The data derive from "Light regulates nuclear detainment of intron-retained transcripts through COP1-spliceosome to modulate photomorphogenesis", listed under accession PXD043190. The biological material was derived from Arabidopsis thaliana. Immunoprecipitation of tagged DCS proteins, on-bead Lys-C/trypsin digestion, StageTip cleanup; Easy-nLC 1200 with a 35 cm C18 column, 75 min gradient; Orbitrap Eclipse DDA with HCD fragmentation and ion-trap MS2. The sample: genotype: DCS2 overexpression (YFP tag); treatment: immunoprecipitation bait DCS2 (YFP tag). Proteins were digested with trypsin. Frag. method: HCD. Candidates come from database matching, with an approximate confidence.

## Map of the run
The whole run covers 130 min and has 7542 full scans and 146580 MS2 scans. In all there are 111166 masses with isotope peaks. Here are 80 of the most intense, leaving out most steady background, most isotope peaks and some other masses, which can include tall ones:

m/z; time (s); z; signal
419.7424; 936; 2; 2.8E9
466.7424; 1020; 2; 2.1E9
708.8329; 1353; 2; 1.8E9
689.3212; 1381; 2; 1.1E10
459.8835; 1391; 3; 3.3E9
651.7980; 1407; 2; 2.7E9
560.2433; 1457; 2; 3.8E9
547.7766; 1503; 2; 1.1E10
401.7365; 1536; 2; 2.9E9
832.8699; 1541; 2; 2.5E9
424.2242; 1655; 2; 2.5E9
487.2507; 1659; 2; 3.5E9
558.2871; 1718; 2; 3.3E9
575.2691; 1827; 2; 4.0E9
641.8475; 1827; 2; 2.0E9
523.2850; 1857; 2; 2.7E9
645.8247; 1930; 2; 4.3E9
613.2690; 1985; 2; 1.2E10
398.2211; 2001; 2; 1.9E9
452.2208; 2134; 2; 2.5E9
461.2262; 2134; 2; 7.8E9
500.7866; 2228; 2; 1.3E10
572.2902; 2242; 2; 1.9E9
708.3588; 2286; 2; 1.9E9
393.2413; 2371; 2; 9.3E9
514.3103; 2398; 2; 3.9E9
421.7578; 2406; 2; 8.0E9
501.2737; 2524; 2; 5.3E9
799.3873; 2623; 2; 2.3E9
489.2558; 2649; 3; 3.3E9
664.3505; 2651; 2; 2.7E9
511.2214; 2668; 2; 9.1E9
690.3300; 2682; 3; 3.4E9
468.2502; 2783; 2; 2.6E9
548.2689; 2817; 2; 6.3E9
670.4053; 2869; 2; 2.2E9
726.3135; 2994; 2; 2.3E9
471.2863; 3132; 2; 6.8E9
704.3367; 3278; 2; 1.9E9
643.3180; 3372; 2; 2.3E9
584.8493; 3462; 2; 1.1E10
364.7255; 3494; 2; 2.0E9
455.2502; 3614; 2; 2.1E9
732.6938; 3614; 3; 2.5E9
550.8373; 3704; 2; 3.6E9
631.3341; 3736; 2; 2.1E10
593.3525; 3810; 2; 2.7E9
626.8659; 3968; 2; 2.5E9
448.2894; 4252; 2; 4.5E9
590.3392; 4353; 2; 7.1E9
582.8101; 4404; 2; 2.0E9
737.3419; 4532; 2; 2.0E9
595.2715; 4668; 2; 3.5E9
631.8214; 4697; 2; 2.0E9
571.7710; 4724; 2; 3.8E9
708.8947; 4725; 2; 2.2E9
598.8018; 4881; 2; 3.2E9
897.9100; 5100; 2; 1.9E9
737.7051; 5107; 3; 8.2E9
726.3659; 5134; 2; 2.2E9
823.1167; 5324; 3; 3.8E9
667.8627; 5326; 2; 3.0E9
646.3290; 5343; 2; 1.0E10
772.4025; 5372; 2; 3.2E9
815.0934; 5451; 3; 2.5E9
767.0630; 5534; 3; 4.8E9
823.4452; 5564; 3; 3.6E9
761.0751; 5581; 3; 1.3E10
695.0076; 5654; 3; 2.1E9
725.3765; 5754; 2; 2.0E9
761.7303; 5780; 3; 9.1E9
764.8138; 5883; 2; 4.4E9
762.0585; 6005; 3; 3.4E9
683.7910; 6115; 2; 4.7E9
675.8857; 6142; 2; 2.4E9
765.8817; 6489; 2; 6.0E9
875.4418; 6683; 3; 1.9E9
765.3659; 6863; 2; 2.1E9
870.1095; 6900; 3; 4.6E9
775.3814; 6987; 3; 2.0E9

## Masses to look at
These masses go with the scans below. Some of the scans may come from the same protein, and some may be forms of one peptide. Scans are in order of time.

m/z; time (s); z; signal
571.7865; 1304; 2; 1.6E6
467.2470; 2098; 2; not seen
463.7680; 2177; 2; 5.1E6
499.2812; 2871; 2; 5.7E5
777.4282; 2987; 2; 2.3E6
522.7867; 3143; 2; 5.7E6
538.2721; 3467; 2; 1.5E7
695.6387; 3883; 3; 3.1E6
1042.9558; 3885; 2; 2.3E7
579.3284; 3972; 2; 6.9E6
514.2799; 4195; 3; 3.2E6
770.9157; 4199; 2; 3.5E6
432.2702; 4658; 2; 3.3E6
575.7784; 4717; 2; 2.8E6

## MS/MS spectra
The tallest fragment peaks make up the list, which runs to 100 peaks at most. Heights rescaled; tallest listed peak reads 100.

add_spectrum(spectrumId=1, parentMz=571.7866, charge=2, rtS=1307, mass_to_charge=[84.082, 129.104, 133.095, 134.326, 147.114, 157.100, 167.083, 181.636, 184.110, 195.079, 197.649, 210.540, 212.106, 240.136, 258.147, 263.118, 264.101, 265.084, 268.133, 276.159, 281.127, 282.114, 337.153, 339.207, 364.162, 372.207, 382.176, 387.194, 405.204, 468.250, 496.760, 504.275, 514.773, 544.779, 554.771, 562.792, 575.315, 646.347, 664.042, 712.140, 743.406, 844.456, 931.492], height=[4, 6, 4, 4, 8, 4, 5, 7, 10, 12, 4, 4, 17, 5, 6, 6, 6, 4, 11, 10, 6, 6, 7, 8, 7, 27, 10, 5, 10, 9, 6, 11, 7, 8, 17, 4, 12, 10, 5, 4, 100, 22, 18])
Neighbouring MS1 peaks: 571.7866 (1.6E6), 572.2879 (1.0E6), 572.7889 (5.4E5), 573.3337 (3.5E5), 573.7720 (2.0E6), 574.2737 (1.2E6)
Possible peptides: {"NPSTPAAVEEK": 0.99}
From: Delta-9 acyl-lipid desaturase 2 (ADS2, Q9SID2)
Peak annotations: imm(K-NH3) = 84.08; y(1)-H2O = 129.10; y(1) = 147.11; a(2) = 184.11; b(2)-NH3 = 195.08; b(2) = 212.11; int(PAA) = 240.14; y(2)-H2O = 258.15; y(2) = 276.16; b(3)-H2O = 281.13; b(3)-NH3 = 282.11; int(PAAV) = 339.21; y(7)++ = 372.21; b(4)-H2O = 382.18; y(3)-H2O = 387.19; y(3) = 405.20; int(PAAVE) = 468.25; y(4) = 504.28; y(10)++ = 514.77; prec-H2O++ = 562.79; y(5) = 575.32; y(6) = 646.35; y(7) = 743.41; y(8) = 844.46; y(9) = 931.49

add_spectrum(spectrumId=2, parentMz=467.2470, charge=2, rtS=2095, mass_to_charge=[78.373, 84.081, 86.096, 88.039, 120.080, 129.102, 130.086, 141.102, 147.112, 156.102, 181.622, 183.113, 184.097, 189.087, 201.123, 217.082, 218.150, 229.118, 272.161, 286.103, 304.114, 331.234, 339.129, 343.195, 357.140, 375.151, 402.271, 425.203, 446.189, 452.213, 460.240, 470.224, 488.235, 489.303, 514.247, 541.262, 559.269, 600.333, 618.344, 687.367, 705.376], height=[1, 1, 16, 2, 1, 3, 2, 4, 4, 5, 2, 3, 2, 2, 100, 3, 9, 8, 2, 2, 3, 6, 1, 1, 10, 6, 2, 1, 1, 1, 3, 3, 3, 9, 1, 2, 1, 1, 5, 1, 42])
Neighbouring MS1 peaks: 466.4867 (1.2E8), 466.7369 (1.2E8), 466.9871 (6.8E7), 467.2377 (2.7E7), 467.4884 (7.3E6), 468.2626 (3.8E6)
Possible peptides: {"DISESALAK": 0.99}
From: Thiocyanate methyltransferase 1 (HOL1, Q0WP12)
Peak annotations: imm(K-NH3) = 84.08; imm(L/I) = 86.10; a(1) = 88.04; y(1)-H2O = 129.10; y(1)-NH3 = 130.09; y(1) = 147.11; int(SE-CO) = 189.09; a(2) = 201.12; int(SE) = 217.08; y(2) = 218.15; b(2) = 229.12; int(SAL) = 272.16; int(SES-H2O) = 286.10; int(SES) = 304.11; y(3) = 331.23; int(SALA) = 343.20; int(SESA) = 375.15; y(4) = 402.27; y(5) = 489.30; y(6)-H2O = 600.33; y(6) = 618.34; y(7)-H2O = 687.37; y(7) = 705.38

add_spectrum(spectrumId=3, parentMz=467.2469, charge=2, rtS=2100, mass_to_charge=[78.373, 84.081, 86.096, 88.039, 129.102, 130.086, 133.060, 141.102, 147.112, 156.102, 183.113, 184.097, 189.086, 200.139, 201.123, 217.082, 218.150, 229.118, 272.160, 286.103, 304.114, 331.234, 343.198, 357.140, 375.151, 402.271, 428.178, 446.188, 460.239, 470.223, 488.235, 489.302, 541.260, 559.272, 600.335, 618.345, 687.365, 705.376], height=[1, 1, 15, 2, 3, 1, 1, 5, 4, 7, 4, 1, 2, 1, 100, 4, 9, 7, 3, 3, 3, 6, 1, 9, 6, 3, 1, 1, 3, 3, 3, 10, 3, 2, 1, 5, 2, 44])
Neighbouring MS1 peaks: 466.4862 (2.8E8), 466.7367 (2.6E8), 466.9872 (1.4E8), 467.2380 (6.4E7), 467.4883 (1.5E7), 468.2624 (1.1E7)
Same precursor as scan 2 and at about the same time. Shared peaks include scan 2's b(2), y(1), y(2), y(3), y(4), y(5), y(6) and y(7).
Possible peptides: {"DISESALAK": 0.99}
From: Thiocyanate methyltransferase 1 (HOL1, Q0WP12)
Peak annotations: imm(K-NH3) = 84.08; imm(L/I) = 86.10; a(1) = 88.04; y(1)-H2O = 129.10; y(1)-NH3 = 130.09; y(1) = 147.11; int(SE-CO) = 189.09; y(2)-H2O = 200.14; a(2) = 201.12; int(SE) = 217.08; y(2) = 218.15; b(2) = 229.12; int(SAL) = 272.16; int(SES-H2O) = 286.10; int(SES) = 304.11; y(3) = 331.23; int(SALA) = 343.20; int(SESA) = 375.15; y(4) = 402.27; y(5) = 489.30; y(6)-H2O = 600.34; y(6) = 618.35; y(7)-H2O = 687.37; y(7) = 705.38

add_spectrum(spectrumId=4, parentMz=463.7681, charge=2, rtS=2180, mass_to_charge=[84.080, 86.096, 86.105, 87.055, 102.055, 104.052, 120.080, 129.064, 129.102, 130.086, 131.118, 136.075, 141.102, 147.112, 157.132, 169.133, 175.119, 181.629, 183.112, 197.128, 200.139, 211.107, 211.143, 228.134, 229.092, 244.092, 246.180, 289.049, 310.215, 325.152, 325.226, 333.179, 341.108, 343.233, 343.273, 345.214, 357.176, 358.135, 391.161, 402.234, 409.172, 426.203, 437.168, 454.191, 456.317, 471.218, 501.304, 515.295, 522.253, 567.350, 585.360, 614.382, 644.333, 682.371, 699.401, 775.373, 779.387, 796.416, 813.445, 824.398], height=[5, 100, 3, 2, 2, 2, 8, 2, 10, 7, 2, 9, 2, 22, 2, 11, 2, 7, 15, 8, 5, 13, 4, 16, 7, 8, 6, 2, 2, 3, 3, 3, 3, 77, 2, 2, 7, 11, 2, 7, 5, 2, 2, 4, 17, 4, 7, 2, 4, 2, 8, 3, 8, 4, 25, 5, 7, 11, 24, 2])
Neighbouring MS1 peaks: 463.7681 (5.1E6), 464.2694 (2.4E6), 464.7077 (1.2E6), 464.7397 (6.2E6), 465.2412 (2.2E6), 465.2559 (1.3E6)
Possible peptides: {"LNNELPVK": 0.99}
From: Palmitoyl-protein thioesterase 1 (At3g60340, Q93Y57)
Peak annotations: imm(K-NH3) = 84.08; imm(L/I) = 86.10; imm(N) = 87.06; imm(E) = 102.06; y(1)-H2O = 129.10; y(1)-NH3 = 130.09; y(1) = 147.11; int(PV-CO) = 169.13; int(PV) = 197.13; a(2) = 200.14; b(2)-NH3 = 211.11; int(LP) = 211.14; b(2) = 228.13; int(NN) = 229.09; int(NE) = 244.09; y(2) = 246.18; b(3)-NH3 = 325.15; y(3) = 343.23; int(NEL) = 357.18; int(NNE) = 358.14; b(4)-NH3 = 454.19; y(4) = 456.32; b(4) = 471.22; y(5)-H2O = 567.35; y(5) = 585.36; y(6)-NH3 = 682.37; y(6) = 699.40; y(7)-NH3 = 796.42; y(7) = 813.45

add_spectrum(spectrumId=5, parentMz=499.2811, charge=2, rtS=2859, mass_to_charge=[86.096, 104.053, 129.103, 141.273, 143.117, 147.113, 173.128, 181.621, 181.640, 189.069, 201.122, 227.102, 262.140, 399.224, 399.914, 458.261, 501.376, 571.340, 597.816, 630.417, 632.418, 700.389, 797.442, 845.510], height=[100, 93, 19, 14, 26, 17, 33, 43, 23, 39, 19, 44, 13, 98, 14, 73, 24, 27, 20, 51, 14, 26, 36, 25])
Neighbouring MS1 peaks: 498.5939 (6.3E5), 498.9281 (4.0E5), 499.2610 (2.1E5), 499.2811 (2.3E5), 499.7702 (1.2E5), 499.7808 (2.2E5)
Possible peptides: {"ISPEIPVDK": 0.99}
From: Alcohol dehydrogenase-like 1 (At1g22430, Q9SK86)
Peak annotations: imm(L/I) = 86.10; y(1)-H2O = 129.10; y(1) = 147.11; a(2) = 173.13; b(2) = 201.12; int(PE) = 227.10; y(2) = 262.14; y(7)++ = 399.22; y(4) = 458.26; y(5) = 571.34; y(6) = 700.39; y(7) = 797.44

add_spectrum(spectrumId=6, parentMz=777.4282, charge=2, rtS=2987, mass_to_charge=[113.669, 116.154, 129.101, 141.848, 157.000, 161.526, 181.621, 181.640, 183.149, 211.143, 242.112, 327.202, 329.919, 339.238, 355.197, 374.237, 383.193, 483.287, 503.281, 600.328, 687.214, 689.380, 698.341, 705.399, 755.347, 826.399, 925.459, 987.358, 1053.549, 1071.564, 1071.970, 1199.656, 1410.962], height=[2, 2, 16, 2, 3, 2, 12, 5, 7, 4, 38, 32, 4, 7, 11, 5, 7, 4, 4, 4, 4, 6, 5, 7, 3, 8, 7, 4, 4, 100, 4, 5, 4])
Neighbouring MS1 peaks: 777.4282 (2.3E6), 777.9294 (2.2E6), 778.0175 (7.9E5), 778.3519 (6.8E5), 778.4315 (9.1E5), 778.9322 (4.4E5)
Possible peptides: {"SGPLKPGVESVEGAVK": 0.90}
From: REF/SRPP-like protein At3g05500 (At3g05500, Q9MA63)
Peak annotations: y(1)-H2O = 129.10; int(PL-CO) = 183.15; int(PL) = 211.14; b(3) = 242.11; a(4) = 327.20; int(PLK) = 339.24; b(4) = 355.20; y(4) = 374.24; int(PGVE) = 383.19; b(5) = 483.29; y(5) = 503.28; y(12)++ = 600.33; y(7) = 689.38; y(14)++ = 705.40; y(11)-H2O = 1053.55; y(11) = 1071.56; y(12) = 1199.66

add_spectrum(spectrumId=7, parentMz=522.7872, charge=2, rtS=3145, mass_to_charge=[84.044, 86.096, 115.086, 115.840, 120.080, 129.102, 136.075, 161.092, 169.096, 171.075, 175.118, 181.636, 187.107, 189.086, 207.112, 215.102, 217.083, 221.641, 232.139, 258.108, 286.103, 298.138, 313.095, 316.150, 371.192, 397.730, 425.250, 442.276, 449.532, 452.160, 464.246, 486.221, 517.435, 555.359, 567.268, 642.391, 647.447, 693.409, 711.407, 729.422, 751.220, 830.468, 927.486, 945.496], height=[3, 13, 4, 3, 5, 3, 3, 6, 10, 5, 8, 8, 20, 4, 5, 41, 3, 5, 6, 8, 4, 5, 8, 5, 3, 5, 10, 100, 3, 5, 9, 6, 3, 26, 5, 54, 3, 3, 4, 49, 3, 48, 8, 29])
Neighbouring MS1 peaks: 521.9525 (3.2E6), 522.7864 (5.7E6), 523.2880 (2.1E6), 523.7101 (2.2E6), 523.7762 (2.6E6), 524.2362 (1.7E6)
Possible peptides: {"VDTSSLPLGR": 0.99}
From: Thiocyanate methyltransferase 1 (HOL1, Q0WP12)
Peak annotations: imm(L/I) = 86.10; int(TS-CO) = 161.09; int(TS-H2O) = 171.08; y(1) = 175.12; a(2) = 187.11; int(TS) = 189.09; b(2) = 215.10; int(DT) = 217.08; y(2) = 232.14; b(3)-H2O = 298.14; b(3) = 316.15; y(4)-NH3 = 425.25; y(4) = 442.28; y(9)-H2O++ = 464.25; y(5) = 555.36; y(6) = 642.39; y(7)-H2O = 711.41; y(7) = 729.42; y(8) = 830.47; y(9)-H2O = 927.49; y(9) = 945.50

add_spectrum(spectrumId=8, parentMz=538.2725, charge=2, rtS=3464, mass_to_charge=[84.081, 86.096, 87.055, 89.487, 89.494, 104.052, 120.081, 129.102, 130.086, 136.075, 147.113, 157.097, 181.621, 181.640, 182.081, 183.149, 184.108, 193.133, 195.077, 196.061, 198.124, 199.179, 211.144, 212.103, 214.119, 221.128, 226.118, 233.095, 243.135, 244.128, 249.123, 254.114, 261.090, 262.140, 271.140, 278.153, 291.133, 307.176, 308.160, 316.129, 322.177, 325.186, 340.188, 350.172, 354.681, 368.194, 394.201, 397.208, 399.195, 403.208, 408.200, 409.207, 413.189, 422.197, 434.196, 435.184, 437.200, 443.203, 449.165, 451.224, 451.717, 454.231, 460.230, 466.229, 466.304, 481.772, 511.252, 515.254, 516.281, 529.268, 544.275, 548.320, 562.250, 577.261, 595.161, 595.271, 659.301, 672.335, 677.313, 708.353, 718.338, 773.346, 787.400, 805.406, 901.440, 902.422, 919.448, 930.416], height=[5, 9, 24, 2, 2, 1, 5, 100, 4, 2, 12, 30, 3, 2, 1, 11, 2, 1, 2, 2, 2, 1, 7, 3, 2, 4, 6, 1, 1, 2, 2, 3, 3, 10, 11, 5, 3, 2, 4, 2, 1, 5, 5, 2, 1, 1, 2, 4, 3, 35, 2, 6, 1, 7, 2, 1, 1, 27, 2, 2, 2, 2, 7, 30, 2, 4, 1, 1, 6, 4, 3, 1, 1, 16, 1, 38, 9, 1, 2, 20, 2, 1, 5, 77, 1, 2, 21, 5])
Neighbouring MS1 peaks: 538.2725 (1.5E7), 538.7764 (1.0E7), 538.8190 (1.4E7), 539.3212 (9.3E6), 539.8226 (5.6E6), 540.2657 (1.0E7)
Possible peptides: {"GVNPIEGFDK": 0.99}
From: Protein CHLOROPLAST J-LIKE DOMAIN 1, chloroplastic (CJD1, Q93WG3)
Peak annotations: imm(K-NH3) = 84.08; imm(L/I) = 86.10; imm(N) = 87.06; imm(F) = 120.08; a(2) = 129.10; y(1)-NH3 = 130.09; y(1) = 147.11; b(2) = 157.10; int(PI-CO) = 183.15; int(NP-CO) = 184.11; int(PI) = 211.14; int(NP) = 212.10; int(VN) = 214.12; int(IE) = 243.14; y(2)-H2O = 244.13; b(3)-NH3 = 254.11; y(2) = 262.14; b(3) = 271.14; int(PIE-H2O) = 322.18; int(NPI) = 325.19; int(PIE) = 340.19; y(6)++ = 354.68; b(4) = 368.19; y(7)-H2O++ = 394.20; int(PIEG) = 397.21; y(7)++ = 403.21; y(3) = 409.21; int(EGFD) = 449.17; y(8)-H2O++ = 451.22; y(8)-NH3++ = 451.72; int(NPIE) = 454.23; y(8)++ = 460.23; y(4) = 466.23; prec-H2O++ = 529.27; int(PIEGF) = 544.28; y(5)-H2O = 577.26; y(5) = 595.27; int(PIEGFD) = 659.30; y(6) = 708.35; y(7)-H2O = 787.40; y(7) = 805.41; y(8)-H2O = 901.44; y(8)-NH3 = 902.42; y(8) = 919.45

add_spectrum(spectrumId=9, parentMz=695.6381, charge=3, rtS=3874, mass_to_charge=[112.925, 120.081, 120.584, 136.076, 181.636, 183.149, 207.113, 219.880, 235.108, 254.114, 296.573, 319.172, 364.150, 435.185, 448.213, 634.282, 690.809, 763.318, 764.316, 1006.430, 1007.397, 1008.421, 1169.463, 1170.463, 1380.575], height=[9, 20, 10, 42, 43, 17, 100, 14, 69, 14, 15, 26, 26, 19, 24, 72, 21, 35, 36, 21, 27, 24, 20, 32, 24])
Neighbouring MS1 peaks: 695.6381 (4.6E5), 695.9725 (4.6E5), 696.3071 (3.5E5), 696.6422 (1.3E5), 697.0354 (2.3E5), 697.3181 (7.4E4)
Possible peptides: {"SFEAPSSPIYNEEGEESGR": 0.90}
From: Protein CHLOROPLAST J-LIKE DOMAIN 1, chloroplastic (CJD1, Q93WG3)
Peak annotations: imm(F) = 120.08; imm(Y) = 136.08; a(2) = 207.11; b(2) = 235.11; y(3) = 319.17; b(3) = 364.15; b(4) = 435.19; y(4) = 448.21; y(6) = 634.28; y(7) = 763.32; y(10) = 1169.46

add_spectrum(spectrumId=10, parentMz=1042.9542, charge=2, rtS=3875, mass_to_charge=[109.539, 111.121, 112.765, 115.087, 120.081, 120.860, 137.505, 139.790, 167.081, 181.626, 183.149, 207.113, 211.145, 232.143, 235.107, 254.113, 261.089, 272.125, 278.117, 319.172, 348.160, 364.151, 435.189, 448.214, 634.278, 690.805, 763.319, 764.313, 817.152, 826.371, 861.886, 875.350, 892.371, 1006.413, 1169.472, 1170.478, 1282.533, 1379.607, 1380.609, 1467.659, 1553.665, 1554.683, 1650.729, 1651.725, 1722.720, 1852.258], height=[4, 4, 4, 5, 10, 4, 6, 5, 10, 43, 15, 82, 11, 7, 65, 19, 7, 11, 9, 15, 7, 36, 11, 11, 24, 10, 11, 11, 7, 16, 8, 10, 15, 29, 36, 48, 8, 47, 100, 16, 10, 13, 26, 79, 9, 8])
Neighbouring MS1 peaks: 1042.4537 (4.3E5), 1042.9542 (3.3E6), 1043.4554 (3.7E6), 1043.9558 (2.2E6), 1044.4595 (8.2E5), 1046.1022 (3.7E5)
The same neutral mass as scan 9, in a different charge state and at about the same time. The peaks in common include that scan's b(2), b(3), b(4), y(3), y(4), y(6), y(7) and y(10).
Possible peptides: {"SFEAPSSPIYNEEGEESGR": 0.99}
From: Protein CHLOROPLAST J-LIKE DOMAIN 1, chloroplastic (CJD1, Q93WG3)
Peak annotations: imm(F) = 120.08; int(PI-CO) = 183.15; a(2) = 207.11; int(PI) = 211.15; y(2) = 232.14; b(2) = 235.11; int(PSS-H2O) = 254.11; int(PSS) = 272.13; y(3) = 319.17; b(3) = 364.15; b(4) = 435.19; y(4) = 448.21; y(6) = 634.28; y(7) = 763.32; y(8)-NH3 = 875.35; y(8) = 892.37; y(9) = 1006.41; y(10) = 1169.47; y(10) M+1 = 1170.48; y(11) = 1282.53; y(12) = 1379.61; y(14) = 1553.67; y(15) = 1650.73

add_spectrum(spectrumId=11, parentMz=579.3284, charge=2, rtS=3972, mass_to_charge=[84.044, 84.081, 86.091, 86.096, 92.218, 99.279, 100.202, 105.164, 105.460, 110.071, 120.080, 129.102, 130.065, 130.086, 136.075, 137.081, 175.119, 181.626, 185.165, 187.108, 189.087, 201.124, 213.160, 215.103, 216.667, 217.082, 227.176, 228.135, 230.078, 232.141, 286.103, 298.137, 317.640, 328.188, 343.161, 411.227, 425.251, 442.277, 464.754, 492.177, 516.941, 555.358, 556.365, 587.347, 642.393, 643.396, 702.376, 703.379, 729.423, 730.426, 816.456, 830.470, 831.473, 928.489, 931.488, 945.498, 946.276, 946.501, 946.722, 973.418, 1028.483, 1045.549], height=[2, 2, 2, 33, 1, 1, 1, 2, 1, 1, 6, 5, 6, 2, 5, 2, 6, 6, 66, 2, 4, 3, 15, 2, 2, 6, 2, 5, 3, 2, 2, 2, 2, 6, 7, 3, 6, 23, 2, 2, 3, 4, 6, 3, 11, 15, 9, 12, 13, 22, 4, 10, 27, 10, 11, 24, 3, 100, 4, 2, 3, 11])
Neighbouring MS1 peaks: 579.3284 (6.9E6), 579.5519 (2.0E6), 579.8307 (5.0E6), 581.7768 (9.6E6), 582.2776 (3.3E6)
Compared with scan 7, this peptide measures about 113.08 Da heavier. The peaks in common include scan 7's y(1), y(2), y(4), y(5), y(6), y(7), y(8) and y(9). Shifted by that mass: that scan's b(2) to 328.19 (b(3) here).
Possible peptides: {"LVDTSSLPLGR": 0.99}
From: Thiocyanate methyltransferase 1 (HOL1, Q0WP12)
Peak annotations: imm(L/I) = 86.10; y(1) = 175.12; a(2) = 185.17; int(VD-CO) = 187.11; int(TS) = 189.09; int(SL) = 201.12; b(2) = 213.16; int(VD) = 215.10; int(DT) = 217.08; y(2) = 232.14; b(3) = 328.19; b(4)-H2O = 411.23; y(4)-NH3 = 425.25; y(4) = 442.28; y(5) = 555.36; y(6) = 642.39; y(7) = 729.42; y(8) = 830.47; y(9) = 945.50

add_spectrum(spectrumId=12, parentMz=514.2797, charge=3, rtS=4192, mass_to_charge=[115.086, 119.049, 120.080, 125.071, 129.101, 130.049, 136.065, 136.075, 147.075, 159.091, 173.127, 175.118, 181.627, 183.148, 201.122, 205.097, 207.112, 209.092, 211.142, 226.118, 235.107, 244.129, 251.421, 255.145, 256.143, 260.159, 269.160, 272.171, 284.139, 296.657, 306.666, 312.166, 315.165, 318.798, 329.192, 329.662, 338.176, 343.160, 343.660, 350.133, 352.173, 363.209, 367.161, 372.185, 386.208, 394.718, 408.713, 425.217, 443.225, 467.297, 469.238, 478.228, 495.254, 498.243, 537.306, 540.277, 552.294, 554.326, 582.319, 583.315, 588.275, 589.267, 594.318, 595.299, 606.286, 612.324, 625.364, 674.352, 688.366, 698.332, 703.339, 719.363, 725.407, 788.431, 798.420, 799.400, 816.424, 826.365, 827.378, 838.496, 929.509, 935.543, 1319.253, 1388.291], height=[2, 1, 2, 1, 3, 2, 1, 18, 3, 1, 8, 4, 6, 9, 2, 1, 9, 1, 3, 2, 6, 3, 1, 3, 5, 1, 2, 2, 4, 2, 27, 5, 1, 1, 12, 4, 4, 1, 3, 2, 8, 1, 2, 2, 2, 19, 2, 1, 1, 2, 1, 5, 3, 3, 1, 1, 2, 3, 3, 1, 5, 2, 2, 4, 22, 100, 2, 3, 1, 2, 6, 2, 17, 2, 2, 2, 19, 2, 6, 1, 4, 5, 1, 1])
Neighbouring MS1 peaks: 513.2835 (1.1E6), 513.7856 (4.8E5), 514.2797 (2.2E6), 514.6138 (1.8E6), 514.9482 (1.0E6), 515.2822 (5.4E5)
Possible peptides: {"YADKQPIIPWGPR": 0.99}
From: Protein CHLOROPLAST J-LIKE DOMAIN 1, chloroplastic (CJD1, Q93WG3)
Peak annotations: imm(Y) = 136.08; imm(W) = 159.09; y(1) = 175.12; int(PI-CO) = 183.15; a(2) = 207.11; int(PI) = 211.14; int(QP) = 226.12; b(2) = 235.11; int(DK) = 244.13; y(2)-NH3 = 255.15; int(PW-CO) = 256.14; y(2) = 272.17; int(PW) = 284.14; y(5)++ = 306.67; y(3)-NH3 = 312.17; int(ADK) = 315.17; y(3) = 329.19; b(6)-NH3++ = 343.66; b(3) = 350.13; b(6)++ = 352.17; y(6)++ = 363.21; int(DKQ) = 372.19; b(7)++ = 408.71; int(ADKQ) = 443.23; int(KQPI) = 467.30; int(DKQP) = 469.24; b(4) = 478.23; y(4)-NH3 = 498.24; b(5)-H2O = 588.28; y(5)-NH3 = 595.30; b(5) = 606.29; y(5) = 612.32; b(6) = 703.34; y(6) = 725.41; a(7) = 788.43; b(7)-NH3 = 799.40; b(7) = 816.42; y(7) = 838.50; b(8) = 929.51; y(8) = 935.54

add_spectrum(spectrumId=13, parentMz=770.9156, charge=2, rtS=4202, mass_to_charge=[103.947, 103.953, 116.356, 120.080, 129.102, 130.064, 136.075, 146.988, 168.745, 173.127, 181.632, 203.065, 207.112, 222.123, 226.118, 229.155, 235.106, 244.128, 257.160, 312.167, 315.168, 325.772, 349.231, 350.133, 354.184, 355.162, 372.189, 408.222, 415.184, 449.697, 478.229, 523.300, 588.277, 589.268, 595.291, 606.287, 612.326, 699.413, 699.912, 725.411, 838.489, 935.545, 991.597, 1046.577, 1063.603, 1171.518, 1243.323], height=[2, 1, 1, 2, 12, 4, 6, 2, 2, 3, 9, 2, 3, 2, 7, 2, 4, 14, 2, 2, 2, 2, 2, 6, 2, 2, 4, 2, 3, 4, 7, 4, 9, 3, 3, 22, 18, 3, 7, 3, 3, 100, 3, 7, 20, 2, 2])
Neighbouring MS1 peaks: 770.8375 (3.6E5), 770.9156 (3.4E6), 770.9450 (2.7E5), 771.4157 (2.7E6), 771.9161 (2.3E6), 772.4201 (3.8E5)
Same neutral mass as scan 12, in a different charge state and at about the same time. Shared peaks include scan 12's b(2), b(3), b(4), b(5), y(5), y(6), y(7) and y(8).
Possible peptides: {"YADKQPIIPWGPR": 0.99}
From: Protein CHLOROPLAST J-LIKE DOMAIN 1, chloroplastic (CJD1, Q93WG3)
Peak annotations: imm(Y) = 136.08; a(2) = 207.11; int(QP) = 226.12; b(2) = 235.11; int(DK) = 244.13; int(KQ) = 257.16; y(3)-NH3 = 312.17; int(ADK) = 315.17; b(3) = 350.13; int(DKQ) = 372.19; b(4) = 478.23; b(5)-H2O = 588.28; b(5)-NH3 = 589.27; y(5)-NH3 = 595.29; b(5) = 606.29; y(5) = 612.33; y(6) = 725.41; y(7) = 838.49; y(8) = 935.55; y(9)-NH3 = 1046.58; y(9) = 1063.60

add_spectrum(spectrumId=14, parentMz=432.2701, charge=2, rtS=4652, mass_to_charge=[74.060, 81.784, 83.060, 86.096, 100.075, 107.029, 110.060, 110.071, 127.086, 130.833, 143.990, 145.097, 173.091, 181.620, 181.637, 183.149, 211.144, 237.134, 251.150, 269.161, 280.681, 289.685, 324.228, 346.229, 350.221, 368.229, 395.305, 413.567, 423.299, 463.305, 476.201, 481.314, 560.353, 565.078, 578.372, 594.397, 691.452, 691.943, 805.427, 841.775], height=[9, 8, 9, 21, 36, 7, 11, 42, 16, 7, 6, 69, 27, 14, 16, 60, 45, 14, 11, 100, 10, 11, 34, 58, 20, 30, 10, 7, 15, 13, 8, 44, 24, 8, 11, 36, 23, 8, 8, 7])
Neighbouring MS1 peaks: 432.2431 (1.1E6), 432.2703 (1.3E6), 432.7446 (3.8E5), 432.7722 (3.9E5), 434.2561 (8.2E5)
Possible peptides: {"ATPLIVHL": 0.99}
From: Thiocyanate methyltransferase 1 (HOL1, Q0WP12)
Peak annotations: imm(T) = 74.06; imm(L/I) = 86.10; imm(H) = 110.07; a(2) = 145.10; b(2) = 173.09; int(PL-CO) = 183.15; int(PL) = 211.14; int(VH) = 237.13; y(2)-H2O = 251.15; y(2) = 269.16; int(PLI) = 324.23; y(6)++ = 346.23; y(3)-H2O = 350.22; y(3) = 368.23; int(PLIV) = 423.30; y(4)-H2O = 463.31; y(4) = 481.31; int(PLIVH) = 560.35; y(5) = 594.40; y(6) = 691.45

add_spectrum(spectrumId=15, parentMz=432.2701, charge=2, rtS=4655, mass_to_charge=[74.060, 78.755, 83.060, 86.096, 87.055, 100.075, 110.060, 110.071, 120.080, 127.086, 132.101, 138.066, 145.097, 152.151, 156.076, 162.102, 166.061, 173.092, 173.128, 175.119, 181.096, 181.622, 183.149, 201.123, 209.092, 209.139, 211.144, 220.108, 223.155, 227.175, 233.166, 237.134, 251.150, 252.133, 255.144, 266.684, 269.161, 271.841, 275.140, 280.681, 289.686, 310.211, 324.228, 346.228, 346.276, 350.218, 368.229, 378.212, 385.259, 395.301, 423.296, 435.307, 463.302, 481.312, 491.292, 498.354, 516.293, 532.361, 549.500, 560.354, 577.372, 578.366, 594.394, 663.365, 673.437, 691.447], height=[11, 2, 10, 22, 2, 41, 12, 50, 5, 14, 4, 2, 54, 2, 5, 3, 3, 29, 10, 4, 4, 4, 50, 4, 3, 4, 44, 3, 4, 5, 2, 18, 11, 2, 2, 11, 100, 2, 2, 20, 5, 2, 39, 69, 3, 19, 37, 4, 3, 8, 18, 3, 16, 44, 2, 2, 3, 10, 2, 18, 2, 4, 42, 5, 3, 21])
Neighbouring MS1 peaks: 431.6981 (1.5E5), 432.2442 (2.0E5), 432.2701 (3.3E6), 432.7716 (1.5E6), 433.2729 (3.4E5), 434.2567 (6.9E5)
The same precursor as scan 14 and at about the same time. Shared peaks include that scan's b(2), y(2), y(3), y(4), y(5), y(6) and y(6)++.
Possible peptides: {"ATPLIVHL": 0.99}
From: Thiocyanate methyltransferase 1 (HOL1, Q0WP12)
Peak annotations: imm(T) = 74.06; imm(L/I) = 86.10; imm(H) = 110.07; y(1) = 132.10; a(2) = 145.10; b(2) = 173.09; int(PL-CO) = 183.15; int(VH-CO) = 209.14; int(PL) = 211.14; int(LI) = 227.18; int(VH) = 237.13; y(2)-H2O = 251.15; b(3)-H2O = 252.13; y(2) = 269.16; int(PLI) = 324.23; y(6)++ = 346.23; y(3)-H2O = 350.22; y(3) = 368.23; int(PLIV) = 423.30; y(4)-H2O = 463.30; y(4) = 481.31; int(PLIVH) = 560.35; b(6)-H2O = 577.37; y(5) = 594.39; y(6) = 691.45

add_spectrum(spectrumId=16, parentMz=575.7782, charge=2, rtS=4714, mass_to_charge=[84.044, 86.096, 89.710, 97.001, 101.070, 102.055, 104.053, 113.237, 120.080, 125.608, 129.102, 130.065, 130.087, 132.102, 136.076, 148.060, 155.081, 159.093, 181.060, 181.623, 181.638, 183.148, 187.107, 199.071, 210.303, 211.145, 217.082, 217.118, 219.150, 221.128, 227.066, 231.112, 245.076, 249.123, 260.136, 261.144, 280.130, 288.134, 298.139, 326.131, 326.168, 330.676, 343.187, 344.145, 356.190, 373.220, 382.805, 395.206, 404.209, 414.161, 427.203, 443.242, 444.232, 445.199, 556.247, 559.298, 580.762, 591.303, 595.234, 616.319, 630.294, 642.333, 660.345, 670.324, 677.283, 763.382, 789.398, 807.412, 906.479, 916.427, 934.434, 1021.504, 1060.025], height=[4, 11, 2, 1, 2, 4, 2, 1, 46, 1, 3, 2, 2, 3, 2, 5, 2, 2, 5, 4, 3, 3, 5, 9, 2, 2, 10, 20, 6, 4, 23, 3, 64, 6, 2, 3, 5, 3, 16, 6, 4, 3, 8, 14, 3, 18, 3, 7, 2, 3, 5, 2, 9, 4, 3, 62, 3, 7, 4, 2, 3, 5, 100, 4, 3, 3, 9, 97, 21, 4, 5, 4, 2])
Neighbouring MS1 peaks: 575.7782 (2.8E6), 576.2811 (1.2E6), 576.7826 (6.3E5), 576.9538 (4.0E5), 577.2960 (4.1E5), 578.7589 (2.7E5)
Possible peptides: {"EDVFTWRPT": 0.99}
From: Thiocyanate methyltransferase 1 (HOL1, Q0WP12)
Peak annotations: imm(E-H2O) = 84.04; a(1) = 102.06; imm(F) = 120.08; imm(W) = 159.09; a(2) = 217.08; y(2) = 217.12; int(FT-CO) = 221.13; b(2)-H2O = 227.07; int(FT-H2O) = 231.11; b(2) = 245.08; int(FT) = 249.12; int(TW-CO) = 260.14; int(TW) = 288.13; b(3)-H2O = 326.13; y(5)++ = 330.68; int(WR) = 343.19; b(3) = 344.15; y(3)-NH3 = 356.19; y(3) = 373.22; y(6)-H2O++ = 395.21; y(6)++ = 404.21; int(TWR) = 444.23; y(4) = 559.30; int(FTWR) = 591.30; y(5)-H2O = 642.33; y(5) = 660.35; y(6)-H2O = 789.40; y(6) = 807.41; y(7) = 906.48; b(7)-H2O = 916.43; b(7) = 934.43; y(8) = 1021.50

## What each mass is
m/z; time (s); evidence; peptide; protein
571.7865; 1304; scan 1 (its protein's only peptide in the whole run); NPSTPAAVEEK; ADS2 (rests on one peptide)
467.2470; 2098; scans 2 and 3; DISESALAK; HOL1
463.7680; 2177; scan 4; LNNELPVK; Palmitoyl-protein thioesterase 1 (Q93Y57)
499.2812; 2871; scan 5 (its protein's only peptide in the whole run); ISPEIPVDK; At1g22430 (rests on one peptide)
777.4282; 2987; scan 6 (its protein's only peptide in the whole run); SGPLKPGVESVEGAVK; At3g05500 (rests on one peptide)
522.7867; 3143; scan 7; VDTSSLPLGR; HOL1
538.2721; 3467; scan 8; GVNPIEGFDK; CJD1
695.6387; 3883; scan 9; SFEAPSSPIYNEEGEESGR; CJD1
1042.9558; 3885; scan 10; SFEAPSSPIYNEEGEESGR; CJD1
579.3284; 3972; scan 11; LVDTSSLPLGR; HOL1
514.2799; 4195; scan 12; YADKQPIIPWGPR; CJD1
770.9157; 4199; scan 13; YADKQPIIPWGPR; CJD1
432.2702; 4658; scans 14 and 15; ATPLIVHL; HOL1
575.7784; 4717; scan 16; EDVFTWRPT; HOL1

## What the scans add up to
- Scans 2, 3, 7, 11, 14, 15 and 16: 5 peptides of Thiocyanate methyltransferase 1 (HOL1, Q0WP12). These scans cover residues 52-69, 95-103 and 122-130 of its 227 residues.
- Scans 8, 9, 10, 12 and 13: 3 peptides of Protein CHLOROPLAST J-LIKE DOMAIN 1, chloroplastic (CJD1, Q93WG3). These scans cover residues 80-89, 145-157 and 208-226 of its 294 residues.